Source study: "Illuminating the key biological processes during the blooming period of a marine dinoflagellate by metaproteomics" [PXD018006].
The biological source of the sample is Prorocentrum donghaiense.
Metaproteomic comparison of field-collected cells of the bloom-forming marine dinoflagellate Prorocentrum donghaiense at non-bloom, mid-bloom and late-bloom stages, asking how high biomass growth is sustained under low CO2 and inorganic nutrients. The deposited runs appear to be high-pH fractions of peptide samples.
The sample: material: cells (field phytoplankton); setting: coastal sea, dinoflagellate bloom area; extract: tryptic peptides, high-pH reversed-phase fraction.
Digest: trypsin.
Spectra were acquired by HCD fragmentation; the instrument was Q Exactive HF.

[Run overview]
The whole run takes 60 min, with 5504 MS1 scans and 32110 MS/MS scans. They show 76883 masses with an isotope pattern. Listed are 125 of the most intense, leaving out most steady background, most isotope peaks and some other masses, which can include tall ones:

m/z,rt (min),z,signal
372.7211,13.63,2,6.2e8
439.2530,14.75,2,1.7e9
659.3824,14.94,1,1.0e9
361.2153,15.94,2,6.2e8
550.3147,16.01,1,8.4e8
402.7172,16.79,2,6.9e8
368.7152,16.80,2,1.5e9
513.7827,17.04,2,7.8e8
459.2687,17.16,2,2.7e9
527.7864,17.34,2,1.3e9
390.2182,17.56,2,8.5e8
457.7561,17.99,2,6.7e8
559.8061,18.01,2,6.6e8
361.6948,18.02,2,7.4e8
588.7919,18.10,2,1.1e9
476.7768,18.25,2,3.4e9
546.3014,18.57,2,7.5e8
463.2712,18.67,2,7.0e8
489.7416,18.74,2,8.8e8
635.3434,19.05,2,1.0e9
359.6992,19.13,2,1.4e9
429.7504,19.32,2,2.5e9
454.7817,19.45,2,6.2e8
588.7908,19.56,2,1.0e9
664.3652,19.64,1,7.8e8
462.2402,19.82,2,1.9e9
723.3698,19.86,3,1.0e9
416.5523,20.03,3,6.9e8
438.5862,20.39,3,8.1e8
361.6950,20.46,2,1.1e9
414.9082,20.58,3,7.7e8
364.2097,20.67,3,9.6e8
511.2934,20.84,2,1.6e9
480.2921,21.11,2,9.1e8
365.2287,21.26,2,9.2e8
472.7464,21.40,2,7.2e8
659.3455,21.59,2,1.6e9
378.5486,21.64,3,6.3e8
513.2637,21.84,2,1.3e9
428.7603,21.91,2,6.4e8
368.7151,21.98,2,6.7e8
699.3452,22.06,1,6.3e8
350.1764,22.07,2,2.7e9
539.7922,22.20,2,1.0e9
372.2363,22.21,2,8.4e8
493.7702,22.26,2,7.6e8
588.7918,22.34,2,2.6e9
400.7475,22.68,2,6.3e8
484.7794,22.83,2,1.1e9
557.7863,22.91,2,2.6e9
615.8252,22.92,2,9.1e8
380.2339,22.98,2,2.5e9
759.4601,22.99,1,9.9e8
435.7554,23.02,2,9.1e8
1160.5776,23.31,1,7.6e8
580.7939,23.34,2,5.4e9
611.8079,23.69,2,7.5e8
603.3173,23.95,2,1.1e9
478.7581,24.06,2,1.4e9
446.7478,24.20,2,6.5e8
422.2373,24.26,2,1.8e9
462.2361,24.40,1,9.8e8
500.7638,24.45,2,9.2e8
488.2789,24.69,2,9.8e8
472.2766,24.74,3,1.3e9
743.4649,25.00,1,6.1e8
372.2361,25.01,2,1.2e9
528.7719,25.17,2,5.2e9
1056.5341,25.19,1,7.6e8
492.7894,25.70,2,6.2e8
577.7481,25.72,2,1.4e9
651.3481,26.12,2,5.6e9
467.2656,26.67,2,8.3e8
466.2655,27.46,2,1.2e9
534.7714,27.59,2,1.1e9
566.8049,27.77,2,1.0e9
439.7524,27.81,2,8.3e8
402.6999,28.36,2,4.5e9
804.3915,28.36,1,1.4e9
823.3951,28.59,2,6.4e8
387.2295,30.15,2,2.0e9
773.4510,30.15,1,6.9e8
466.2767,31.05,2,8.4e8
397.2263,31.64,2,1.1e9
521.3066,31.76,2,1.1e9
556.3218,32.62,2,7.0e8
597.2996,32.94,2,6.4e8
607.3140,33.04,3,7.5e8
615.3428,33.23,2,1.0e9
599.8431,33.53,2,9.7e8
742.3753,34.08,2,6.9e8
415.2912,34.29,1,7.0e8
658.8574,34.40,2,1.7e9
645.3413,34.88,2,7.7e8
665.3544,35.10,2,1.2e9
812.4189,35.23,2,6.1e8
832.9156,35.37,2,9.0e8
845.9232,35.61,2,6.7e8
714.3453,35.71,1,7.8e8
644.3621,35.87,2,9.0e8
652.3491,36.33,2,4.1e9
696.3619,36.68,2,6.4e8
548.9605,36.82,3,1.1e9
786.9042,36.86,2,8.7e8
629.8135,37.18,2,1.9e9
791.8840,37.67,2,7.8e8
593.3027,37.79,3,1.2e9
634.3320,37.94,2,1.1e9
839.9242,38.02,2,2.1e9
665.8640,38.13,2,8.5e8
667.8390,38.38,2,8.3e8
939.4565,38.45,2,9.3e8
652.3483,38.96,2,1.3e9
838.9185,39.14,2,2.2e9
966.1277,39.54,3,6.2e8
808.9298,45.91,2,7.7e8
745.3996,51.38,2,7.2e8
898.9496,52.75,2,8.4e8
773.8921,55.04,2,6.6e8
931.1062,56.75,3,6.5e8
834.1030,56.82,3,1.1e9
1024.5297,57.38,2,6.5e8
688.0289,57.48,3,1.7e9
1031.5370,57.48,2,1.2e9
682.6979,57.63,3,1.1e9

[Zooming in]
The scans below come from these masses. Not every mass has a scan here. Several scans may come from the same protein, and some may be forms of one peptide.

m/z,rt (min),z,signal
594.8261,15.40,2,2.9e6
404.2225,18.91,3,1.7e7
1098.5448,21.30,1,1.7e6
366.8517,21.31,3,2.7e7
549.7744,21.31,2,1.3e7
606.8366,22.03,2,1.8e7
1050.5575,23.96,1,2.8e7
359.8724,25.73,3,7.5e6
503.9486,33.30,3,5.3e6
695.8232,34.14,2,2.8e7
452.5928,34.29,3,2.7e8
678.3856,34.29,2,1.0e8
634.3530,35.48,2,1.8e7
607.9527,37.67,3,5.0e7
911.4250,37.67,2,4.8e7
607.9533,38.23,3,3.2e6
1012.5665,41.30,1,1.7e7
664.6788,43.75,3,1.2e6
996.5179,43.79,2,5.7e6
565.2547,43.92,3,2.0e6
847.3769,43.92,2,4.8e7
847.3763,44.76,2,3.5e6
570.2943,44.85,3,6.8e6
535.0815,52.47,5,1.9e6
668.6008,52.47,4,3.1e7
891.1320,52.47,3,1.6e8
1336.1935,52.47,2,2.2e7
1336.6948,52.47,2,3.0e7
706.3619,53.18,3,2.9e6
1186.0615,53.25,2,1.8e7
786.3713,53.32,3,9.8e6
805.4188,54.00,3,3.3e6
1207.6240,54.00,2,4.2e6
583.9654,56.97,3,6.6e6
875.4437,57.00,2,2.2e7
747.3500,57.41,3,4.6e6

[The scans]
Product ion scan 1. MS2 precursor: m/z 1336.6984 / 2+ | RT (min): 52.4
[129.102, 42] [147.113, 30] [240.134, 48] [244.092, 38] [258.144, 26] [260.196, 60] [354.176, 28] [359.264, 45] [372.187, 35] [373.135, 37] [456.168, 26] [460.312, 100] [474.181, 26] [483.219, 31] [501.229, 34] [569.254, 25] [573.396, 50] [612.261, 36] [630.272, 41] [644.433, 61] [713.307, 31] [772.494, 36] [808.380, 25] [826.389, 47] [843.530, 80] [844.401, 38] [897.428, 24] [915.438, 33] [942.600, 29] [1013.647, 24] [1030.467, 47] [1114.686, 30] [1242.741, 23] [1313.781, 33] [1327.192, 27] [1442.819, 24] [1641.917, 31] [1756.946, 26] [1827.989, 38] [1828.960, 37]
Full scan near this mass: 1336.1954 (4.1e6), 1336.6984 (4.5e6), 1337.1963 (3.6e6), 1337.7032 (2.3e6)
Suggested sequence: EKNEETIADAQEAQTAVAQALTVLK as its M+1 isotope
Reliability: 99%
Source protein: Uncharacterized protein (PCOR1329_LOCUS41541, A0ABN9TS62, Prorocentrum cordatum)
Peak identities:
* 460.312 = y4
* 843.530 = y8
* 644.433 = y6
* 260.196 = y2
* 573.396 = y5
* 240.134 = b2-H2O
* 826.389 = b7-H2O
* 1030.467 = b9
* 359.264 = y3
* 129.102 = y1-H2O
* 630.272 = b5
* 844.401 = b7
* 1827.989 = y18
* 244.092 = int. NE
* 373.135 = int. NEE
* 612.261 = b5-H2O
* 772.494 = y7
* 372.187 = b3
* 501.229 = b4
* 1313.781 = y13
* 915.438 = b8
* 1641.917 = y16
* 713.307 = b6-H2O
* 483.219 = b4-H2O
* 1114.686 = y11
* 147.113 = y1
* 942.600 = y9
* 354.176 = b3-H2O
* 1327.192 = prec-H2O++
* 258.144 = b2
* 474.181 = int. NEET
* 1756.946 = y17
* 897.428 = b8-H2O
* 1442.819 = y14
* 1242.741 = y12

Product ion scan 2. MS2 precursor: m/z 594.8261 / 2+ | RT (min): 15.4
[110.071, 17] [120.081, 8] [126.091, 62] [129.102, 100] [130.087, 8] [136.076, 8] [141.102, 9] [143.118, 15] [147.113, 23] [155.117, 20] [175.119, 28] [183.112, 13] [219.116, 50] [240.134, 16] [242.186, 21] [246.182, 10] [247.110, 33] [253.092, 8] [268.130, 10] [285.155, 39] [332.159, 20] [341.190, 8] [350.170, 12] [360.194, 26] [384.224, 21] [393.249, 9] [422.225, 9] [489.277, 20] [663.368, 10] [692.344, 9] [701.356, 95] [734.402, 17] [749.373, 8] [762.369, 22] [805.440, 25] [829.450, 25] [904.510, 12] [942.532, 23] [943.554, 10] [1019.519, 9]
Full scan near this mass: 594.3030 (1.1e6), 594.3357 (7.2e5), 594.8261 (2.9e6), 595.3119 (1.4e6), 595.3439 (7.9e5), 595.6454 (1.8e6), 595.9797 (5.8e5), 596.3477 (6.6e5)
Suggested sequence: M(+15.99)VLKPDNTVR
Reliability: 98%
Source protein: Calreticulin (PCOR1329_LOCUS6766, A0ABN9PZZ3, Prorocentrum cordatum)
Peak identities:
* 701.356 = y6
* 219.116 = a2
* 247.110 = b2
* 175.119 = y1
* 360.194 = b3
* 829.450 = y7
* 942.532 = y8
* 489.277 = y4
* 183.112 = b2-CH4SO

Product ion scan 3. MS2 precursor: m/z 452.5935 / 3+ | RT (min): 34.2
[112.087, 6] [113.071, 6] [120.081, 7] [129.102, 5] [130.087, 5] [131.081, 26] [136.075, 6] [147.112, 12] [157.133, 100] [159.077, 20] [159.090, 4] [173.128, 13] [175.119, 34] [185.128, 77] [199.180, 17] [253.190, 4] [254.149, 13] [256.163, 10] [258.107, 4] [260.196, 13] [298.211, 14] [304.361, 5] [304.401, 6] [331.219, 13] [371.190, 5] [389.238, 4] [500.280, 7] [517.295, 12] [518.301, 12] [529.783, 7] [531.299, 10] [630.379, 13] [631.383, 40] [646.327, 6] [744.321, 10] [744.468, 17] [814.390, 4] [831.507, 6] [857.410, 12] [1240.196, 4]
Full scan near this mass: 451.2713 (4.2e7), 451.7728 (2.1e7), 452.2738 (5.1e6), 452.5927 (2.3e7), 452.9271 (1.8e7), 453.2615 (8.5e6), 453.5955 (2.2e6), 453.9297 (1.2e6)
Suggested sequence: LAIAIIDDAERR
Reliability: 99%
Source protein: Tryptophan synthase beta chain-like PALP domain-containing protein (PCOR1329_LOCUS21593, A0ABN9RKH6, Prorocentrum cordatum)
Peak identities:
* 157.133 = a2
* 185.128 = b2
* 175.119 = y1
* 298.211 = b3
* 331.219 = y2
* 857.410 = y7-NH3
* 256.163 = int. AIA
* 531.299 = y4
* 744.321 = y6-NH3
* 529.783 = y9++
* 646.327 = y5
* 112.087 = immonium R-NH3

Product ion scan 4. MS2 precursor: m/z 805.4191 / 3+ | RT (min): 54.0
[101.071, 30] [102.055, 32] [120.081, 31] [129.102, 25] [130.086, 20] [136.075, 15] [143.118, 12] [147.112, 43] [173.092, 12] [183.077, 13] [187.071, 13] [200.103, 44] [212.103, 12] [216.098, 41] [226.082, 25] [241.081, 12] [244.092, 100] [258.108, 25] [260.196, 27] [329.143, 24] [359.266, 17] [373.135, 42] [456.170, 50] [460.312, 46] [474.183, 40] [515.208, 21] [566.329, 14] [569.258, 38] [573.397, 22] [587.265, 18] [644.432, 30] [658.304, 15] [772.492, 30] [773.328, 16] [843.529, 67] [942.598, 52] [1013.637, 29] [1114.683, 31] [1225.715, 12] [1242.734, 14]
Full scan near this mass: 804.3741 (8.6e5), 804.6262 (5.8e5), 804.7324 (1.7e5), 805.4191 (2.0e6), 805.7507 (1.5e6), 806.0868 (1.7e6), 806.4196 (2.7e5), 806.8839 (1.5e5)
Suggested sequence: NEETIADAQEAQTAVAQALTVLK
Reliability: 99%
Source protein: Uncharacterized protein (PCOR1329_LOCUS41541, A0ABN9TS62, Prorocentrum cordatum)
Peak identities:
* 244.092 = b2
* 843.529 = y8
* 942.598 = y9
* 456.170 = b4-H2O
* 460.312 = y4
* 200.103 = int. AQ
* 147.112 = y1
* 373.135 = b3
* 216.098 = a2
* 474.183 = b4
* 569.258 = b5-H2O
* 102.055 = immonium E
* 1114.683 = y11
* 644.432 = y6
* 101.071 = immonium Q
* 772.492 = y7
* 1013.637 = y10
* 260.196 = y2
* 129.102 = y1-H2O
* 258.108 = int. QE
* 226.082 = b2-H2O
* 329.143 = int. AQE
* 573.397 = y5
* 130.086 = y1-NH3
* 587.265 = b5
* 359.266 = y3
* 773.328 = b7
* 658.304 = b6
* 1242.734 = y12
* 187.071 = int. AD
* 173.092 = int. TA
* 1225.715 = y12-NH3

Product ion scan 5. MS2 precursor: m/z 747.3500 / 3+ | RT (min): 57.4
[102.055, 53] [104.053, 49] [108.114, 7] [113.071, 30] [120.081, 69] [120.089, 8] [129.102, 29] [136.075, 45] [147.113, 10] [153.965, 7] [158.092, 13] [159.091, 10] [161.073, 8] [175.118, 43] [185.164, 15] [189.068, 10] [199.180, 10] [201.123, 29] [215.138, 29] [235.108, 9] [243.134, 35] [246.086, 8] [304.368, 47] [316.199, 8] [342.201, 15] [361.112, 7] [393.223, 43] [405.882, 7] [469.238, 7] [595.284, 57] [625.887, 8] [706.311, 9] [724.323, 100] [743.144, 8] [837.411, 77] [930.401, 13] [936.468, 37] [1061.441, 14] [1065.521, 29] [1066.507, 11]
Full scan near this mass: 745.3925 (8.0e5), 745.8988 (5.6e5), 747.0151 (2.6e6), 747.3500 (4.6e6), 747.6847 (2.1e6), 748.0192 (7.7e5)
Suggested sequence: GMGDEAGGVVGMLEVIESDFAR as its M+1 isotope
Reliability: 99%
Source protein: Uncharacterized protein (PCOR1329_LOCUS41541, A0ABN9TS62, Prorocentrum cordatum)
Peak identities:
* 724.323 = y6
* 837.411 = y7
* 120.081 = immonium F
* 595.284 = y5
* 102.055 = immonium E
* 104.053 = immonium M
* 175.118 = y1
* 393.223 = y3
* 936.468 = y8
* 243.134 = int. LE
* 1065.521 = y9
* 215.138 = int. LE-CO
* 342.201 = int. LEV
* 1061.441 = b12
* 930.401 = b11
* 158.092 = y1-NH3
* 189.068 = b2
* 706.311 = y6-H2O
* 161.073 = a2
* 246.086 = b3
* 361.112 = b4

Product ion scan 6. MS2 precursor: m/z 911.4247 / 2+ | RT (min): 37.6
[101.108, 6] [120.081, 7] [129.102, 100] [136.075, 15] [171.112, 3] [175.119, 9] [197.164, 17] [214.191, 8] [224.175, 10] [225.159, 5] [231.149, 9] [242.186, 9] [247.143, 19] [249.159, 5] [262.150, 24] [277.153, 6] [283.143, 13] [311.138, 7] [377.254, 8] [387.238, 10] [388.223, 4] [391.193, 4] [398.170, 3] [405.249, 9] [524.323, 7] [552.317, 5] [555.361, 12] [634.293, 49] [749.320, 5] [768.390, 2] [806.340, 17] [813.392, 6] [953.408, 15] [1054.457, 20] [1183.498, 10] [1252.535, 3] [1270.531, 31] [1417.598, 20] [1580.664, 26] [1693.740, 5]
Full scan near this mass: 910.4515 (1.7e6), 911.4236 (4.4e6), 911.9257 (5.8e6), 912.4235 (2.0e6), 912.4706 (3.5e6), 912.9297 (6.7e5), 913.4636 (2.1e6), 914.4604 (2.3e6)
Suggested sequence: KIYFSETFGDGWESR
Reliability: 99%
Source protein: Calreticulin (PCOR1329_LOCUS6766, A0ABN9PZZ3, Prorocentrum cordatum)
Peak identities:
* 634.293 = y5
* 1270.531 = y11
* 1580.664 = y13
* 262.150 = y2
* 1417.598 = y12
* 1054.457 = y9
* 806.340 = y7
* 953.408 = y8
* 136.075 = immonium Y
* 283.143 = int. YF-CO
* 1183.498 = y10
* 387.238 = b3-H2O
* 224.175 = b2-H2O
* 242.186 = b2
* 405.249 = b3
* 175.119 = y1
* 214.191 = a2
* 377.254 = a3
* 120.081 = immonium F
* 311.138 = int. YF
* 524.323 = a4
* 277.153 = int. IY
* 101.108 = a1
* 552.317 = b4
* 249.159 = int. IY-CO
* 1693.740 = y14
* 225.159 = b2-NH3
* 749.320 = y6
* 391.193 = y3
* 388.223 = b3-NH3
* 398.170 = int. YFS
* 768.390 = b6

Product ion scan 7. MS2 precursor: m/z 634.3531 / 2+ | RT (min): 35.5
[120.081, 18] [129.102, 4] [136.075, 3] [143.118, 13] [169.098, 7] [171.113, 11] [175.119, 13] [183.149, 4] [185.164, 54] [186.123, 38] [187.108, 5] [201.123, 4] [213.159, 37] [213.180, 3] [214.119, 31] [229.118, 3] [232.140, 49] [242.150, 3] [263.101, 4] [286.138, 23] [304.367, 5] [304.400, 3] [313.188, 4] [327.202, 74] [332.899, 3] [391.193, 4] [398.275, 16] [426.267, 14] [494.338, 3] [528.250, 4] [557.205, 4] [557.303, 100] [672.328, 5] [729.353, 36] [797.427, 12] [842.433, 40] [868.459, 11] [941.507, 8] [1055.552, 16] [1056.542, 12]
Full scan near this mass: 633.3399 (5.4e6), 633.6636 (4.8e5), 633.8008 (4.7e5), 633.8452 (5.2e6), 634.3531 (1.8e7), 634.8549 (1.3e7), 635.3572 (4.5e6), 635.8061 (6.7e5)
Suggested sequence: IVNVIGDPIDGR
Reliability: 99%
Source protein: ATP synthase subunit beta, mitochondrial (PMIC02512_LOCUS1331, A0A7S2X5I1, Prorocentrum micans)
Peak identities:
* 557.303 = y5
* 327.202 = b3
* 185.164 = a2
* 232.140 = y2
* 842.433 = y8
* 186.123 = int. VN-CO
* 213.159 = b2
* 729.353 = y7
* 214.119 = int. VN
* 286.138 = int. IGD
* 1055.552 = y10
* 398.275 = a4
* 426.267 = b4
* 175.119 = y1
* 143.118 = int. IG-CO
* 171.113 = int. IG
* 941.507 = y9
* 672.328 = y6
* 313.188 = int. VNV
* 201.123 = int. ID-CO
* 229.118 = int. ID

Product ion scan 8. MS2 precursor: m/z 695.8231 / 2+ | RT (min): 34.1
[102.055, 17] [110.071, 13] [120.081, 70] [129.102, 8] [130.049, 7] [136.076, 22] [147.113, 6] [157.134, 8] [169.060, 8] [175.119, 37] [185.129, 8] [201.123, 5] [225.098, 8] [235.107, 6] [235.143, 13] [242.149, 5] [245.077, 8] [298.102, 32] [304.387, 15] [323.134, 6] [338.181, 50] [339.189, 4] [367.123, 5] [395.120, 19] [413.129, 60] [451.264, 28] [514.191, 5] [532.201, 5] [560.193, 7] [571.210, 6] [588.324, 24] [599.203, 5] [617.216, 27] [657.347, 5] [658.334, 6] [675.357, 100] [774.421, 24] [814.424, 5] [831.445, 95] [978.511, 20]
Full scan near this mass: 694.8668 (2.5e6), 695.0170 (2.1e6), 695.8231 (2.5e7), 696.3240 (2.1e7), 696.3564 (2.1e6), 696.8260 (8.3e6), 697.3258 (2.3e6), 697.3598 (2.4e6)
Suggested sequence: (-17.03)-QGEDFGISHVYR
Reliability: 99%
Source protein: a variant or close relative of Calreticulin (PCOR1329_LOCUS6766, A0ABN9PZZ3, Prorocentrum cordatum)
Peak identities:
* 831.445 = y7
* 120.081 = immonium F
* 413.129 = b4
* 338.181 = y2
* 175.119 = y1
* 298.102 = b3
* 617.216 = b6
* 774.421 = y6
* 136.076 = immonium Y
* 978.511 = y8
* 395.120 = b4-H2O
* 102.055 = immonium E
* 110.071 = immonium H
* 169.060 = b2
* 225.098 = int. SH
* 245.077 = int. ED
* 560.193 = b5
* 201.123 = int. IS
* 532.201 = a5
* 814.424 = y7-NH3
* 599.203 = b6-H2O

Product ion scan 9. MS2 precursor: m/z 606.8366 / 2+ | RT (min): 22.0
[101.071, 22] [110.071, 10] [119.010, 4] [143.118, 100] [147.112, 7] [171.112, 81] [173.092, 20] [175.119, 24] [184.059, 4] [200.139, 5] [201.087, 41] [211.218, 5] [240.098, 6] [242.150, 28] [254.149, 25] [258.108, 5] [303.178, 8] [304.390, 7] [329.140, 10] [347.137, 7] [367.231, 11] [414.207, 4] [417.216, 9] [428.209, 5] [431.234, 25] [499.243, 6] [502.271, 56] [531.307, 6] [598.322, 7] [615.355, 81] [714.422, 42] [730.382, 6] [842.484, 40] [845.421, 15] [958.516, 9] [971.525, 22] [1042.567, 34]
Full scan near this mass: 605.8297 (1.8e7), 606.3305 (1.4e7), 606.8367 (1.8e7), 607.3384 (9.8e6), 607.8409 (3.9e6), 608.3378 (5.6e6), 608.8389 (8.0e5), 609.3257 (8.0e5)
Suggested sequence: AVAEQVLAQQR
Reliability: 99%
Source protein: Uncharacterized protein (PCOR1329_LOCUS25247, A0ABN9S288, Prorocentrum cordatum)
Peak identities:
* 143.118 = a2
* 615.355 = y5
* 171.112 = b2
* 502.271 = y4
* 714.422 = y6
* 201.087 = int. AE
* 842.484 = y7
* 1042.567 = y9
* 242.150 = b3
* 431.234 = y3
* 175.119 = y1
* 971.525 = y8
* 101.071 = immonium Q
* 173.092 = int. AE-CO
* 303.178 = y2
* 598.322 = b6
* 499.243 = b5
* 240.098 = int. EQ-H2O
* 258.108 = int. EQ
* 414.207 = y3-NH3

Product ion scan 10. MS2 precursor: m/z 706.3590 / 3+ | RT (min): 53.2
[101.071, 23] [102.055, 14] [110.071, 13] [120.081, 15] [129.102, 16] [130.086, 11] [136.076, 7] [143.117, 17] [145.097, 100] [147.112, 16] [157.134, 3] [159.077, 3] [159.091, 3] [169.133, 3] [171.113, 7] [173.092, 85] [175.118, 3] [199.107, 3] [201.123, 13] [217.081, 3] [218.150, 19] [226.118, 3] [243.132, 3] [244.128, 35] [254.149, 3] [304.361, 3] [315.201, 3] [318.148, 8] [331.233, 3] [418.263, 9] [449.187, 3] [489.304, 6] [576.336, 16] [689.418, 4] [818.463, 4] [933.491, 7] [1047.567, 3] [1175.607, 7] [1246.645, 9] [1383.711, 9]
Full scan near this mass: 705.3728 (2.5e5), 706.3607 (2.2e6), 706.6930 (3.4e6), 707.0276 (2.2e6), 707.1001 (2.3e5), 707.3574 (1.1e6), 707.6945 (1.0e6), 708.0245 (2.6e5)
Suggested sequence: TAAVMM(+15.99)LHAEIDELSASIAK
Reliability: 50%
Lower-ranked matches: TAAVM(+15.99)MLHAEIDELSASIAK (confidence 45%)
The fragments leave the site open.
Source protein: Uncharacterized protein (PCOR1329_LOCUS41541, A0ABN9TS62, Prorocentrum cordatum)
Peak identities for the first candidate:
* 145.097 = a2
* 173.092 = b2
* 244.128 = b3
* 218.150 = y2
* 143.117 = int. AV-CO
* 576.336 = y6
* 147.112 = y1
* 129.102 = y1-H2O
* 102.055 = immonium E
* 110.071 = immonium H
* 201.123 = y2-NH3
* 130.086 = y1-NH3
* 418.263 = y4
* 1246.645 = y12
* 1383.711 = y13
* 1175.607 = y11
* 933.491 = y9
* 171.113 = int. AV
* 489.304 = y5
* 818.463 = y8
* 689.418 = y7
* 331.233 = y3
* 449.187 = int. AVMM(+15.99)
* 159.077 = int. SA
* 243.132 = int. EI
* 226.118 = b3-H2O

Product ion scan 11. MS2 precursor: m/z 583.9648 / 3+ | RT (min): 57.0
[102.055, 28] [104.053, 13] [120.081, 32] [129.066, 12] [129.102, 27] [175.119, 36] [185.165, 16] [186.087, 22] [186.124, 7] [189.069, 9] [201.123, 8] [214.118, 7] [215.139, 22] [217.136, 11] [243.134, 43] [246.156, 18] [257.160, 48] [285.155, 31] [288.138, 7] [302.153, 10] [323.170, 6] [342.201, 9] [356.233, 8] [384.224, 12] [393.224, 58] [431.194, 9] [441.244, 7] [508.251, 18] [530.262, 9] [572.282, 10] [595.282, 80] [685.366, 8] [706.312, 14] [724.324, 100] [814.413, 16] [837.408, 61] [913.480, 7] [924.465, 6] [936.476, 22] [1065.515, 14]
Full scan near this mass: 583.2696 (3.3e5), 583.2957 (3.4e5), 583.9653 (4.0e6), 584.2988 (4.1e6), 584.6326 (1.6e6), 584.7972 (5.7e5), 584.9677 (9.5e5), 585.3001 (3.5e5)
Suggested sequence: AGGVVGMLEVIESDFAR
Reliability: 99%
Source protein: Uncharacterized protein (PCOR1329_LOCUS41541, A0ABN9TS62, Prorocentrum cordatum)
Peak identities:
* 724.324 = y6
* 595.282 = y5
* 837.408 = y7
* 393.224 = y3
* 257.160 = a4
* 243.134 = int. LE
* 175.119 = y1
* 120.081 = immonium F
* 285.155 = b4
* 102.055 = immonium E
* 215.139 = int. LE-CO
* 936.476 = y8
* 186.087 = b3
* 246.156 = y2
* 508.251 = y4
* 814.413 = b9
* 1065.515 = y9
* 706.312 = y6-H2O
* 104.053 = immonium M
* 129.066 = b2
* 384.224 = b5
* 572.282 = b7
* 302.153 = int. GML
* 189.069 = int. GM
* 431.194 = int. GMLE
* 342.201 = int. LEV
* 685.366 = b8
* 214.118 = int. GGV
* 288.138 = int. VGM
* 441.244 = b6
* 913.480 = b10

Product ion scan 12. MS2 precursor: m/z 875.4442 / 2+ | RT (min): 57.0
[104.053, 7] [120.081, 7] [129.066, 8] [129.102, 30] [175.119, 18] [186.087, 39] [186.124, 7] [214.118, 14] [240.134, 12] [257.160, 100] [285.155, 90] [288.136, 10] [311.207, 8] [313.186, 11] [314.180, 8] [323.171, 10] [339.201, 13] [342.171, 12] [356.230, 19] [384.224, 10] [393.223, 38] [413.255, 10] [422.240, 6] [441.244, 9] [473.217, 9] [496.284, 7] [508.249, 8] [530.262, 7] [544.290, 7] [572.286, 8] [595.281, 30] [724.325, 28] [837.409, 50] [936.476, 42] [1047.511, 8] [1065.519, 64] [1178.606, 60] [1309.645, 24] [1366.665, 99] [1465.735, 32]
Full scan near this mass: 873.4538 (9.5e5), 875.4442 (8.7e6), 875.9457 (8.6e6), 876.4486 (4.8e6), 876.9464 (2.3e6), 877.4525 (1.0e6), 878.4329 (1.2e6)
The same neutral mass as scan 11, in a different charge state and at about the same time. The peaks in common include scan 11's y1, y3, y4, y5, y6, y7, y8 and y9.
Suggested sequence: AGGVVGMLEVIESDFAR
Reliability: 99%
Source protein: Uncharacterized protein (PCOR1329_LOCUS41541, A0ABN9TS62, Prorocentrum cordatum)
Peak identities:
* 257.160 = a4
* 1366.665 = y12
* 285.155 = b4
* 1065.519 = y9
* 1178.606 = y10
* 837.409 = y7
* 936.476 = y8
* 186.087 = b3
* 393.223 = y3
* 1465.735 = y13
* 595.281 = y5
* 724.325 = y6
* 1309.645 = y11
* 356.230 = a5
* 175.119 = y1
* 214.118 = int. GGV
* 313.186 = int. GGVV
* 384.224 = b5
* 288.136 = int. VGM
* 441.244 = b6
* 1047.511 = y9-H2O
* 508.249 = y4
* 129.066 = b2
* 572.286 = b7
* 104.053 = immonium M
* 120.081 = immonium F
* 544.290 = a7

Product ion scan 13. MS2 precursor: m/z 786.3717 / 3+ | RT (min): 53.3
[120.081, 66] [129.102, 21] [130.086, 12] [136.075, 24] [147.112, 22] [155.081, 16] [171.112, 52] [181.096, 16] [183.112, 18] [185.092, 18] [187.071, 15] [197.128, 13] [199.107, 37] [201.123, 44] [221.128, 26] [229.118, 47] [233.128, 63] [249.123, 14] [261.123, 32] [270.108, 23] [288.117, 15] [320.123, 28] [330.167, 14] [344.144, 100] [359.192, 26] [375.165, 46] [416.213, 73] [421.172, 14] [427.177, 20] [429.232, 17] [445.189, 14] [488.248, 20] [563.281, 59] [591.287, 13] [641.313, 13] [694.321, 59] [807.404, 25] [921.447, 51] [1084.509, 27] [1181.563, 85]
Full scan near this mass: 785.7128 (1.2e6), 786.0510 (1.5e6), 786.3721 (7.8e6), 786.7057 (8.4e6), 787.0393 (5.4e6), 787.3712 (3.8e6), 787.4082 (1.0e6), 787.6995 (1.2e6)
Suggested sequence: unassigned

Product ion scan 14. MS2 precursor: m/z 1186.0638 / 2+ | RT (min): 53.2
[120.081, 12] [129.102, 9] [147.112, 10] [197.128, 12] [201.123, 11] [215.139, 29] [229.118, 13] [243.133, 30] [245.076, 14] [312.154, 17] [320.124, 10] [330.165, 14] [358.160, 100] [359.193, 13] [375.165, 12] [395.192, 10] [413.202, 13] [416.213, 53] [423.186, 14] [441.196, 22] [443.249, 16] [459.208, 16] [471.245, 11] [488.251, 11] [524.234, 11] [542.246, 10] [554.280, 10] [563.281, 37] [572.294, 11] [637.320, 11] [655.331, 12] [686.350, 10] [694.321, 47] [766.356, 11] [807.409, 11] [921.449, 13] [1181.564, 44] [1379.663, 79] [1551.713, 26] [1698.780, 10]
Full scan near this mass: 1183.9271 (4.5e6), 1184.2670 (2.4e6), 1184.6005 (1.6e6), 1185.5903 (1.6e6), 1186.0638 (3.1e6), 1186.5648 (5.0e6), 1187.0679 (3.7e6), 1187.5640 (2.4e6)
Suggested sequence: none found

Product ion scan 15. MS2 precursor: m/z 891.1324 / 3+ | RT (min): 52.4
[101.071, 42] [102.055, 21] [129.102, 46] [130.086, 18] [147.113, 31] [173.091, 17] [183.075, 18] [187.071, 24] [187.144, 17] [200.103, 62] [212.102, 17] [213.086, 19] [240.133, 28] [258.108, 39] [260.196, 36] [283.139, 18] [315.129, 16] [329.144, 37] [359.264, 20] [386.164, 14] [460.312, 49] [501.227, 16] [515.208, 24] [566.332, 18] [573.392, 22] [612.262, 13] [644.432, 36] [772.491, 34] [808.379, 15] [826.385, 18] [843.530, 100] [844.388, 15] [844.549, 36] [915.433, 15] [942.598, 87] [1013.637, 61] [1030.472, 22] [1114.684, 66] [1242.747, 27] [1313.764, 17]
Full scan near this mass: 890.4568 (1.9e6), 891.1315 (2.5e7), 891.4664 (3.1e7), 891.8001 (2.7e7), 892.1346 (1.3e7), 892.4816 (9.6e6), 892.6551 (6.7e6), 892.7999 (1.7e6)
Relative to scan 4, the neutral mass is about 257.14 Da heavier. The peaks in common include that scan's y5, y6, y7, y8, y9, y10, y11 and y12. Shifted by that mass: that scan's b2 to 501.227 (b4 here), b5 to 844.388 (b7 here), b6 to 915.433 (b8 here), b7 to 1030.472 (b9 here).
Suggested sequence: EKNEETIADAQEAQTAVAQALTVLK
Reliability: 99%
Source protein: Uncharacterized protein (PCOR1329_LOCUS41541, A0ABN9TS62, Prorocentrum cordatum)
Peak identities:
* 843.530 = y8
* 942.598 = y9
* 1114.684 = y11
* 200.103 = int. AQ
* 1013.637 = y10
* 460.312 = y4
* 129.102 = y1-H2O
* 101.071 = immonium Q
* 258.108 = int. QE
* 329.144 = int. AQE
* 260.196 = y2
* 644.432 = y6
* 772.491 = y7
* 147.113 = y1
* 240.133 = b2-H2O
* 1242.747 = y12
* 187.071 = int. AD
* 573.392 = y5
* 1030.472 = b9
* 102.055 = a1
* 359.264 = y3
* 130.086 = y1-NH3
* 826.385 = b7-H2O
* 173.091 = int. TA
* 1313.764 = y13
* 315.129 = int. DAQ
* 501.227 = b4
* 844.388 = b7
* 915.433 = b8
* 386.164 = int. ADAQ
* 612.262 = b5-H2O

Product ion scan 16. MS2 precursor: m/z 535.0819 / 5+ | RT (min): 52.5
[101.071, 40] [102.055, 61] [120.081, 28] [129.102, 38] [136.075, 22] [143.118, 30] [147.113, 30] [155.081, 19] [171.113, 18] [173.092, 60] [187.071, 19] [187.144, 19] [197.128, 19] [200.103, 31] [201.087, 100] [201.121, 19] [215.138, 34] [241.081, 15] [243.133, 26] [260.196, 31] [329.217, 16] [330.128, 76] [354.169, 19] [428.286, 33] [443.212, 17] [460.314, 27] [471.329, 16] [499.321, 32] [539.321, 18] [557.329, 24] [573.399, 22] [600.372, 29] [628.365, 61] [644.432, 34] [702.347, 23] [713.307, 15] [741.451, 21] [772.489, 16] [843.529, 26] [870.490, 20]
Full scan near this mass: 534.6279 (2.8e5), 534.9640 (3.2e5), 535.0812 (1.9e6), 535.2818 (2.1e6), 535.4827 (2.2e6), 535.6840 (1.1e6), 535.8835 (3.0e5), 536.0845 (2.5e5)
The same neutral mass as scan 15, at another charge and at about the same time. Recurring here: that scan's y1, y2, y4, y5, y6, y7 and y8.
Suggested sequence: EKNEETIADAQEAQTAVAQALTVLK
Reliability: 90%
Source protein: Uncharacterized protein (PCOR1329_LOCUS41541, A0ABN9TS62, Prorocentrum cordatum)
Peak identities:
* 102.055 = a1
* 101.071 = immonium Q
* 129.102 = y1-H2O
* 644.432 = y6
* 260.196 = y2
* 147.113 = y1
* 460.314 = y4
* 843.529 = y8
* 573.399 = y5
* 772.489 = y7
* 713.307 = b6-H2O

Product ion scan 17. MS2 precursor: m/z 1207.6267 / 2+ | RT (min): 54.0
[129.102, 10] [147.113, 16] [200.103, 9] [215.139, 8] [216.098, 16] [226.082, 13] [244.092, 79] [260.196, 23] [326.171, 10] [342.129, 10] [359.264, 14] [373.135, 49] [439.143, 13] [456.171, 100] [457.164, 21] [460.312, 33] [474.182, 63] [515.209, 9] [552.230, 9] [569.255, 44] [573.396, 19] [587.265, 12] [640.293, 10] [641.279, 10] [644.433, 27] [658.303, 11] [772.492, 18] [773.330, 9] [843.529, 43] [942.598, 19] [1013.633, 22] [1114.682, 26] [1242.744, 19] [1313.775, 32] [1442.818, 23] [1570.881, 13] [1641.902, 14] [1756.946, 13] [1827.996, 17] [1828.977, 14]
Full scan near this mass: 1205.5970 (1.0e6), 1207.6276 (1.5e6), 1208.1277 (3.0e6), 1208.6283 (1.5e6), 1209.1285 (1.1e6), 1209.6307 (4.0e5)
Same neutral mass as scan 4, at another charge and at about the same time. Recurring here: scan 4's y5, y6, y7, y8, y9, y10, y11 and y12.
Suggested sequence: NEETIADAQEAQTAVAQALTVLK
Reliability: 99%
Source protein: Uncharacterized protein (PCOR1329_LOCUS41541, A0ABN9TS62, Prorocentrum cordatum)
Peak identities:
* 456.171 = b4-H2O
* 244.092 = b2
* 474.182 = b4
* 373.135 = b3
* 569.255 = b5-H2O
* 843.529 = y8
* 460.312 = y4
* 1313.775 = y13
* 644.433 = y6
* 1114.682 = y11
* 260.196 = y2
* 1442.818 = y14
* 1013.633 = y10
* 942.598 = y9
* 1242.744 = y12
* 573.396 = y5
* 772.492 = y7
* 216.098 = a2
* 147.113 = y1
* 359.264 = y3
* 1641.902 = y16
* 1756.946 = y17
* 1570.881 = y15
* 226.082 = b2-H2O
* 587.265 = b5
* 658.303 = b6
* 129.102 = y1-H2O
* 640.293 = b6-H2O
* 641.279 = b6-NH3
* 773.330 = b7
* 200.103 = int. AQ
* 215.139 = int. TI

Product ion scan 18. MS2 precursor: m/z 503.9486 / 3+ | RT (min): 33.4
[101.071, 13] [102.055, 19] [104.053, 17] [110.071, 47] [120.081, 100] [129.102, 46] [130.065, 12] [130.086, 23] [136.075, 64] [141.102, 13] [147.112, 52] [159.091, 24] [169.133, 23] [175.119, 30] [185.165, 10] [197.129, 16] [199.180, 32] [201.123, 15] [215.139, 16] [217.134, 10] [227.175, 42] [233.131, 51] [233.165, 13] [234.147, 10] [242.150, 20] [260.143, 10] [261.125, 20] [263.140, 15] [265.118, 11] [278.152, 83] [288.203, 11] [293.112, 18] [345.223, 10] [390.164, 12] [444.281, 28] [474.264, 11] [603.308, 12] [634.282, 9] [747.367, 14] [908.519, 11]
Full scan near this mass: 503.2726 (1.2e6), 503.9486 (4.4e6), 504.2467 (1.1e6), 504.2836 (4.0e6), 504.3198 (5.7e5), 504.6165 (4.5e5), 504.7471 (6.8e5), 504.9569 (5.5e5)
Suggested sequence: VPYEIVEVHPLSK
Reliability: 90%
Source protein: GST N-terminal domain-containing protein (PCOR1329_LOCUS80843, A0ABN9XXV4, Prorocentrum cordatum)
Peak identities:
* 136.075 = immonium Y
* 147.112 = y1
* 110.071 = immonium H
* 129.102 = y1-H2O
* 444.281 = y4
* 169.133 = a2
* 130.086 = y1-NH3
* 102.055 = immonium E
* 197.129 = b2
* 390.164 = int. PYE
* 908.519 = y8
* 234.147 = y2

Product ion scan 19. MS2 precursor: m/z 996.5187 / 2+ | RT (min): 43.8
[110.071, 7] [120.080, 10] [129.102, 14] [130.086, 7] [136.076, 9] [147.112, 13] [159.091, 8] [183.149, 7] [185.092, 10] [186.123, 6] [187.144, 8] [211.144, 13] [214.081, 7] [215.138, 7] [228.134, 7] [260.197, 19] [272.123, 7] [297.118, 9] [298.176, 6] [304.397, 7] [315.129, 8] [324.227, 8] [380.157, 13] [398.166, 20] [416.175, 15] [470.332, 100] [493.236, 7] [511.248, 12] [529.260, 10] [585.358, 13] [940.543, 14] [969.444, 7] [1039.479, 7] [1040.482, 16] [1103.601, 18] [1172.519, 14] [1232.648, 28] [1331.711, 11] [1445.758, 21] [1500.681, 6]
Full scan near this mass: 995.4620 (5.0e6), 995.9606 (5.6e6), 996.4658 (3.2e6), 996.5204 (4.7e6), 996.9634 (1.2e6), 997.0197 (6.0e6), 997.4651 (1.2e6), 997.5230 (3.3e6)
Suggested sequence: GSSTTINVEYNQLDPLLK
Reliability: 99%
Source protein: Uncharacterized protein (PCOR1329_LOCUS82498, A0ABN9Y4N4, Prorocentrum cordatum)
Peak identities:
* 470.332 = y4
* 1232.648 = y10
* 1445.758 = y12
* 260.197 = y2
* 1103.601 = y9
* 416.175 = b5-H2O
* 129.102 = y1-H2O
* 940.543 = y8
* 585.358 = y5
* 147.112 = y1
* 211.144 = int. PL
* 1331.711 = y11
* 529.260 = b6-H2O
* 136.076 = immonium Y
* 315.129 = b4-H2O
* 187.144 = int. TI-CO
* 324.227 = int. PLL
* 228.134 = int. IN
* 183.149 = int. PL-CO
* 130.086 = y1-NH3
* 214.081 = b3-H2O
* 215.138 = int. TI

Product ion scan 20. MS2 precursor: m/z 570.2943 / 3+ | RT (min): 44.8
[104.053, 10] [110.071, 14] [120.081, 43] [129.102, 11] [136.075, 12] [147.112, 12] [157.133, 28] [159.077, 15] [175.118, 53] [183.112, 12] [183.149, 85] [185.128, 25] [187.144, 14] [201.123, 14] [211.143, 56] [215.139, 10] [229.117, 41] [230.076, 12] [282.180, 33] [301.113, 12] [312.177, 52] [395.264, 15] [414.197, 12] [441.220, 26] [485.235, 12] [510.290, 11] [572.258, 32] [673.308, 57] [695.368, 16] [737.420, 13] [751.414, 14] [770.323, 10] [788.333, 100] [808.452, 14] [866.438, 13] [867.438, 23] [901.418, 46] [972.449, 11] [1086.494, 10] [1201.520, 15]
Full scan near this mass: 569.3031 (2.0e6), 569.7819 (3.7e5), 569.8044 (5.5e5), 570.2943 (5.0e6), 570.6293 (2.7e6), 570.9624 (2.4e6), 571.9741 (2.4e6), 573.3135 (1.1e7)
Suggested sequence: LPLALDNALDTMEHR
Reliability: 99%
Source protein: Uncharacterized protein (PCOR1329_LOCUS45998, A0ABN9U9A2, Prorocentrum cordatum)
Peak identities:
* 788.333 = y6
* 183.149 = a2
* 673.308 = y5
* 211.143 = b2
* 175.118 = y1
* 312.177 = y2
* 901.418 = y7
* 229.117 = int. LD
* 282.180 = int. PLA
* 572.258 = y4
* 157.133 = int. LA-CO
* 441.220 = y3
* 185.128 = int. LA
* 1201.520 = y10
* 395.264 = b4
* 201.123 = int. LD-CO
* 110.071 = immonium H
* 808.452 = b8
* 737.420 = b7
* 414.197 = int. ALDN
* 301.113 = int. DNA
* 230.076 = int. DN
* 972.449 = y8
* 510.290 = int. PLALD
* 1086.494 = y9
* 770.323 = y6-H2O
* 104.053 = immonium M

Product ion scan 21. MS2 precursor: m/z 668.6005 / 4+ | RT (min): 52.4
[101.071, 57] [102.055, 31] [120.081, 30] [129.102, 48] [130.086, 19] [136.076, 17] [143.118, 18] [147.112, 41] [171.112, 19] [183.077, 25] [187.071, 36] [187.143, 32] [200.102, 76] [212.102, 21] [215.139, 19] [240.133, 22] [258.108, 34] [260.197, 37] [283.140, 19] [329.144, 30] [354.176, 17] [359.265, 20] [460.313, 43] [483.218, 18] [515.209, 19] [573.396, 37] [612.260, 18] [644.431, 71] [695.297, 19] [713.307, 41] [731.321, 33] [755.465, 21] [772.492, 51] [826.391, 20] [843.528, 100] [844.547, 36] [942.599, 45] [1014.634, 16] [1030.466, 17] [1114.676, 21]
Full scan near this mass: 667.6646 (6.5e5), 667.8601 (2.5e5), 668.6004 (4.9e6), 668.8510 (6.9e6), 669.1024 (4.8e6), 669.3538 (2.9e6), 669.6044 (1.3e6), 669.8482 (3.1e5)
The same neutral mass as scan 16, in a different charge state and at about the same time. Recurring here: scan 16's y1, y2, y4, y5, y6, y7 and y8.
Suggested sequence: EKNEETIADAQEAQTAVAQALTVLK
Reliability: 99%
Source protein: Uncharacterized protein (PCOR1329_LOCUS41541, A0ABN9TS62, Prorocentrum cordatum)
Peak identities:
* 843.528 = y8
* 200.102 = int. AQ
* 644.431 = y6
* 101.071 = immonium Q
* 772.492 = y7
* 129.102 = y1-H2O
* 942.599 = y9
* 460.313 = y4
* 713.307 = b6-H2O
* 147.112 = y1
* 260.197 = y2
* 573.396 = y5
* 187.071 = int. AD
* 258.108 = int. QE
* 731.321 = b6
* 187.143 = int. TI-CO
* 102.055 = a1
* 329.144 = int. AQE
* 240.133 = b2-H2O
* 1114.676 = y11
* 755.465 = y7-NH3
* 826.391 = b7-H2O
* 359.265 = y3
* 215.139 = int. TI
* 130.086 = y1-NH3
* 171.112 = int. AV
* 143.118 = int. AV-CO
* 483.218 = b4-H2O
* 612.260 = b5-H2O
* 1030.466 = b9
* 354.176 = b3-H2O

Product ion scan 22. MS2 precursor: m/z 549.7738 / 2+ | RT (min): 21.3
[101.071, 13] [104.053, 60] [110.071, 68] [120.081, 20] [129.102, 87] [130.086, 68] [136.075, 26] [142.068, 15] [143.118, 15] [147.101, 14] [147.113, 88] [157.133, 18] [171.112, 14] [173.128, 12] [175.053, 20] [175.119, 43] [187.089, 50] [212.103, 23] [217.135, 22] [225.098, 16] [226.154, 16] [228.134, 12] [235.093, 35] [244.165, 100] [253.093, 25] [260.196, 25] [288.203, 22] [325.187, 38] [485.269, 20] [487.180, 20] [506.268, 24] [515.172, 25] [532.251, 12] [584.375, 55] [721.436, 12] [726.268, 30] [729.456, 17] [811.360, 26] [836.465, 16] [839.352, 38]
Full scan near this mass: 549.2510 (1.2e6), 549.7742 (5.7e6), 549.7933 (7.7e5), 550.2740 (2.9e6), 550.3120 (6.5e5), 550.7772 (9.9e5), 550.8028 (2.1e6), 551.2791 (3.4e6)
Suggested sequence: MMDHPNIIK
Reliability: 99%
Source protein: Calmodulin (PCOR1329_LOCUS70533, A0ABN9WYF2, Prorocentrum cordatum)
Peak identities:
* 244.165 = y4++
* 147.113 = y1
* 129.102 = y1-H2O
* 110.071 = immonium H
* 130.086 = y1-NH3
* 104.053 = immonium M
* 584.375 = y5
* 325.187 = int. PNI
* 839.352 = b7
* 235.093 = a2
* 726.268 = b6
* 811.360 = a7
* 253.093 = int. DH
* 515.172 = b4
* 260.196 = y2
* 212.103 = int. PN
* 487.180 = a4
* 836.465 = y7
* 225.098 = int. DH-CO
* 721.436 = y6
* 228.134 = int. NI

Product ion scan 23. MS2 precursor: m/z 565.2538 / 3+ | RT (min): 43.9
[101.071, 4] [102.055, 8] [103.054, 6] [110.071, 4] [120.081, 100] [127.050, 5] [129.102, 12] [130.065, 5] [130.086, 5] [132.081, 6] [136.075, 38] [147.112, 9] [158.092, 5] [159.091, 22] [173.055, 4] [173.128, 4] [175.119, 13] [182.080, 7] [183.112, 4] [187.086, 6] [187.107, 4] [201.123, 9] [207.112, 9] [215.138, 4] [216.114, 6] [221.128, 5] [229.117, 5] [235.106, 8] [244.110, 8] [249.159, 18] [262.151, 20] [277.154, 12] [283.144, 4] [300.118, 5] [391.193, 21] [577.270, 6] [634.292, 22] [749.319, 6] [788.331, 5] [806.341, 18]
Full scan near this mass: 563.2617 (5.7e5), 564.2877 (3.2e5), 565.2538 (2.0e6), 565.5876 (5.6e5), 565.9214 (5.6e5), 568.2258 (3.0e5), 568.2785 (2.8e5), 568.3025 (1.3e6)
Against scan 6, this peptide measures about 128.10 Da lighter. Recurring here: scan 6's y1, y2, y3, y5, y6 and y7. Shifted by that mass: that scan's b3 to 277.154 (b2 here).
Suggested sequence: IYFSETFGDGWESR
Reliability: 99%
Source protein: Calreticulin (PCOR1329_LOCUS6766, A0ABN9PZZ3, Prorocentrum cordatum)
Peak identities:
* 120.081 = immonium F
* 136.075 = immonium Y
* 634.292 = y5
* 159.091 = immonium W
* 391.193 = y3
* 262.151 = y2
* 806.341 = y7
* 249.159 = a2
* 175.119 = y1
* 277.154 = b2
* 207.112 = int. FS-CO
* 235.106 = int. FS
* 102.055 = immonium E
* 244.110 = int. GW
* 749.319 = y6
* 216.114 = int. GW-CO
* 577.270 = y4
* 788.331 = y7-H2O
* 158.092 = y1-NH3
* 173.055 = int. GD

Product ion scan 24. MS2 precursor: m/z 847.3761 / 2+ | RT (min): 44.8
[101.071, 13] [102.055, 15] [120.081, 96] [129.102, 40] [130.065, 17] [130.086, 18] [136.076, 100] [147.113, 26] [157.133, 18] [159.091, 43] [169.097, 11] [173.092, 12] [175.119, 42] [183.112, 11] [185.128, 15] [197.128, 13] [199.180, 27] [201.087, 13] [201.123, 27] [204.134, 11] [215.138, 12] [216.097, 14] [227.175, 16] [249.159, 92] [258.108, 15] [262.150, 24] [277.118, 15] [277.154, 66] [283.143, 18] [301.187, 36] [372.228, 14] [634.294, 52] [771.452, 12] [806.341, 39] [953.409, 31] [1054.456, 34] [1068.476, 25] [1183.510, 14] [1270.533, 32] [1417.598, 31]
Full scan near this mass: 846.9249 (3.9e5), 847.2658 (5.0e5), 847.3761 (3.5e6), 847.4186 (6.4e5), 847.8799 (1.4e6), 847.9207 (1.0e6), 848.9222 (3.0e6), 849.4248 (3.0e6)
The same neutral mass as scan 23, at another charge. The peaks in common include that scan's b2, y1, y2, y5 and y7.
Suggested sequence: IYFSETFGDGWESR
Reliability: 99%
Source protein: Calreticulin (PCOR1329_LOCUS6766, A0ABN9PZZ3, Prorocentrum cordatum)
Peak identities:
* 136.076 = immonium Y
* 120.081 = immonium F
* 249.159 = a2
* 277.154 = b2
* 634.294 = y5
* 159.091 = immonium W
* 175.119 = y1
* 806.341 = y7
* 1054.456 = y9
* 1270.533 = y11
* 953.409 = y8
* 1417.598 = y12
* 262.150 = y2
* 102.055 = immonium E

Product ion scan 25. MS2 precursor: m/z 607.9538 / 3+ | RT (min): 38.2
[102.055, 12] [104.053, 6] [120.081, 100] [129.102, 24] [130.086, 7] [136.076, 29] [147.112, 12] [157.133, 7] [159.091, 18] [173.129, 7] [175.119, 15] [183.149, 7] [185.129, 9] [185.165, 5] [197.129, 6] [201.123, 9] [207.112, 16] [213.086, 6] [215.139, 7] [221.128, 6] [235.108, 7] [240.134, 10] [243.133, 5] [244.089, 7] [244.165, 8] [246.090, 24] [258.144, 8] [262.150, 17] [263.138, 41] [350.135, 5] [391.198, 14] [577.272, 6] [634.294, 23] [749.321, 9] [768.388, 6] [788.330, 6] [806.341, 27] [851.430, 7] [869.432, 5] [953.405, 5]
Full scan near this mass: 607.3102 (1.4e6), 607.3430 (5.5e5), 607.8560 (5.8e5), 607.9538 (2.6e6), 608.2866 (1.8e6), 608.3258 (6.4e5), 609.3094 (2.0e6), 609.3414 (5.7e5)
Same neutral mass as scan 6, in a different charge state. Recurring here: that scan's b6, y1, y2, y3, y5, y6, y7 and y8.
Suggested sequence: KIYFSETFGDGWESR
Reliability: 99%
Source protein: Calreticulin (PCOR1329_LOCUS6766, A0ABN9PZZ3, Prorocentrum cordatum)
Peak identities:
* 120.081 = immonium F
* 136.076 = immonium Y
* 806.341 = y7
* 634.294 = y5
* 159.091 = immonium W
* 262.150 = y2
* 207.112 = int. FS-CO
* 175.119 = y1
* 391.198 = y3
* 102.055 = immonium E
* 749.321 = y6
* 235.108 = int. FS
* 851.430 = b7-H2O
* 577.272 = y4
* 788.330 = y7-H2O
* 768.388 = b6
* 869.432 = b7
* 953.405 = y8

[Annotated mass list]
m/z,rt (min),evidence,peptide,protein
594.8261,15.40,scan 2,M(+15.99)VLKPDNTVR,Calreticulin (A0ABN9PZZ3)
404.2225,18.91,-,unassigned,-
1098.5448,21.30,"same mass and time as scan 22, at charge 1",MMDHPNIIK,Calmodulin (A0ABN9WYF2)
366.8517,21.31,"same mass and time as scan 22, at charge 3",MMDHPNIIK,Calmodulin (A0ABN9WYF2)
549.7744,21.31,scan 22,MMDHPNIIK,Calmodulin (A0ABN9WYF2)
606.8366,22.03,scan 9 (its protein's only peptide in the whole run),AVAEQVLAQQR,Uncharacterized protein (A0ABN9S288) (rests on one peptide)
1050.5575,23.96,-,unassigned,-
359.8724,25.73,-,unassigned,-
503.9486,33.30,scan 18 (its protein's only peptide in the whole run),VPYEIVEVHPLSK,GST N-terminal domain-containing protein (A0ABN9XXV4) (rests on one peptide)
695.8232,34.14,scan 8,(-17.03)-QGEDFGISHVYR,a variant or close relative of Calreticulin (A0ABN9PZZ3)
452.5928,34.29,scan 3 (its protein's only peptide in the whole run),LAIAIIDDAERR,Tryptophan synthase beta chain-like PALP domain-containing protein (A0ABN9RKH6) (rests on one peptide)
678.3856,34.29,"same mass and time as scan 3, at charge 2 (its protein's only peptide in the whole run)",LAIAIIDDAERR,Tryptophan synthase beta chain-like PALP domain-containing protein (A0ABN9RKH6) (rests on one peptide)
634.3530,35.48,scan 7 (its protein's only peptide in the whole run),IVNVIGDPIDGR,"ATP synthase subunit beta, mitochondrial (A0A7S2X5I1) (rests on one peptide)"
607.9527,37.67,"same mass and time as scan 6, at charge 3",KIYFSETFGDGWESR,Calreticulin (A0ABN9PZZ3)
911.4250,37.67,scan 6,KIYFSETFGDGWESR,Calreticulin (A0ABN9PZZ3)
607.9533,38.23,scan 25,KIYFSETFGDGWESR,Calreticulin (A0ABN9PZZ3)
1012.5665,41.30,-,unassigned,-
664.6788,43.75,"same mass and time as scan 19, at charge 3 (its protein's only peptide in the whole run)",GSSTTINVEYNQLDPLLK,Uncharacterized protein (A0ABN9Y4N4) (rests on one peptide)
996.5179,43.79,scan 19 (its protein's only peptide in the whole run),GSSTTINVEYNQLDPLLK,Uncharacterized protein (A0ABN9Y4N4) (rests on one peptide)
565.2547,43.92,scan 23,IYFSETFGDGWESR,Calreticulin (A0ABN9PZZ3)
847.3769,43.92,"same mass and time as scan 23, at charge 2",IYFSETFGDGWESR,Calreticulin (A0ABN9PZZ3)
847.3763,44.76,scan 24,IYFSETFGDGWESR,Calreticulin (A0ABN9PZZ3)
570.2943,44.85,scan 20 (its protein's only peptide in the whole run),LPLALDNALDTMEHR,Uncharacterized protein (A0ABN9U9A2) (rests on one peptide)
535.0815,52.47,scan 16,EKNEETIADAQEAQTAVAQALTVLK,Uncharacterized protein (A0ABN9TS62)
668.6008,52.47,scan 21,EKNEETIADAQEAQTAVAQALTVLK,Uncharacterized protein (A0ABN9TS62)
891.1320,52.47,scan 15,EKNEETIADAQEAQTAVAQALTVLK,Uncharacterized protein (A0ABN9TS62)
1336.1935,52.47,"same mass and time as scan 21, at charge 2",EKNEETIADAQEAQTAVAQALTVLK,Uncharacterized protein (A0ABN9TS62)
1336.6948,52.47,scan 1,EKNEETIADAQEAQTAVAQALTVLK as its M+1 isotope,Uncharacterized protein (A0ABN9TS62)
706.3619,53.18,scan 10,TAAVMM(+15.99)LHAEIDELSASIAK (site uncertain),Uncharacterized protein (A0ABN9TS62)
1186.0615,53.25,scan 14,unassigned,-
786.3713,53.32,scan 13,unassigned,-
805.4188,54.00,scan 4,NEETIADAQEAQTAVAQALTVLK,Uncharacterized protein (A0ABN9TS62)
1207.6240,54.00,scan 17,NEETIADAQEAQTAVAQALTVLK,Uncharacterized protein (A0ABN9TS62)
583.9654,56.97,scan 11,AGGVVGMLEVIESDFAR,Uncharacterized protein (A0ABN9TS62)
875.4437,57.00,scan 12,AGGVVGMLEVIESDFAR,Uncharacterized protein (A0ABN9TS62)
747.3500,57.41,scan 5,GMGDEAGGVVGMLEVIESDFAR as its M+1 isotope,Uncharacterized protein (A0ABN9TS62)

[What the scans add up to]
- Scans 1, 4, 5, 10, 11, 12, 15, 16, 17 and 21: 5 peptides of Uncharacterized protein (PCOR1329_LOCUS41541, A0ABN9TS62, Prorocentrum cordatum). These scans cover residues 97-116, 147-171 and 202-223 of its 333 residues.
- Scans 2, 6, 8, 23, 24 and 25: 4 peptides of Calreticulin (PCOR1329_LOCUS6766, A0ABN9PZZ3, Prorocentrum cordatum) or of its close relatives.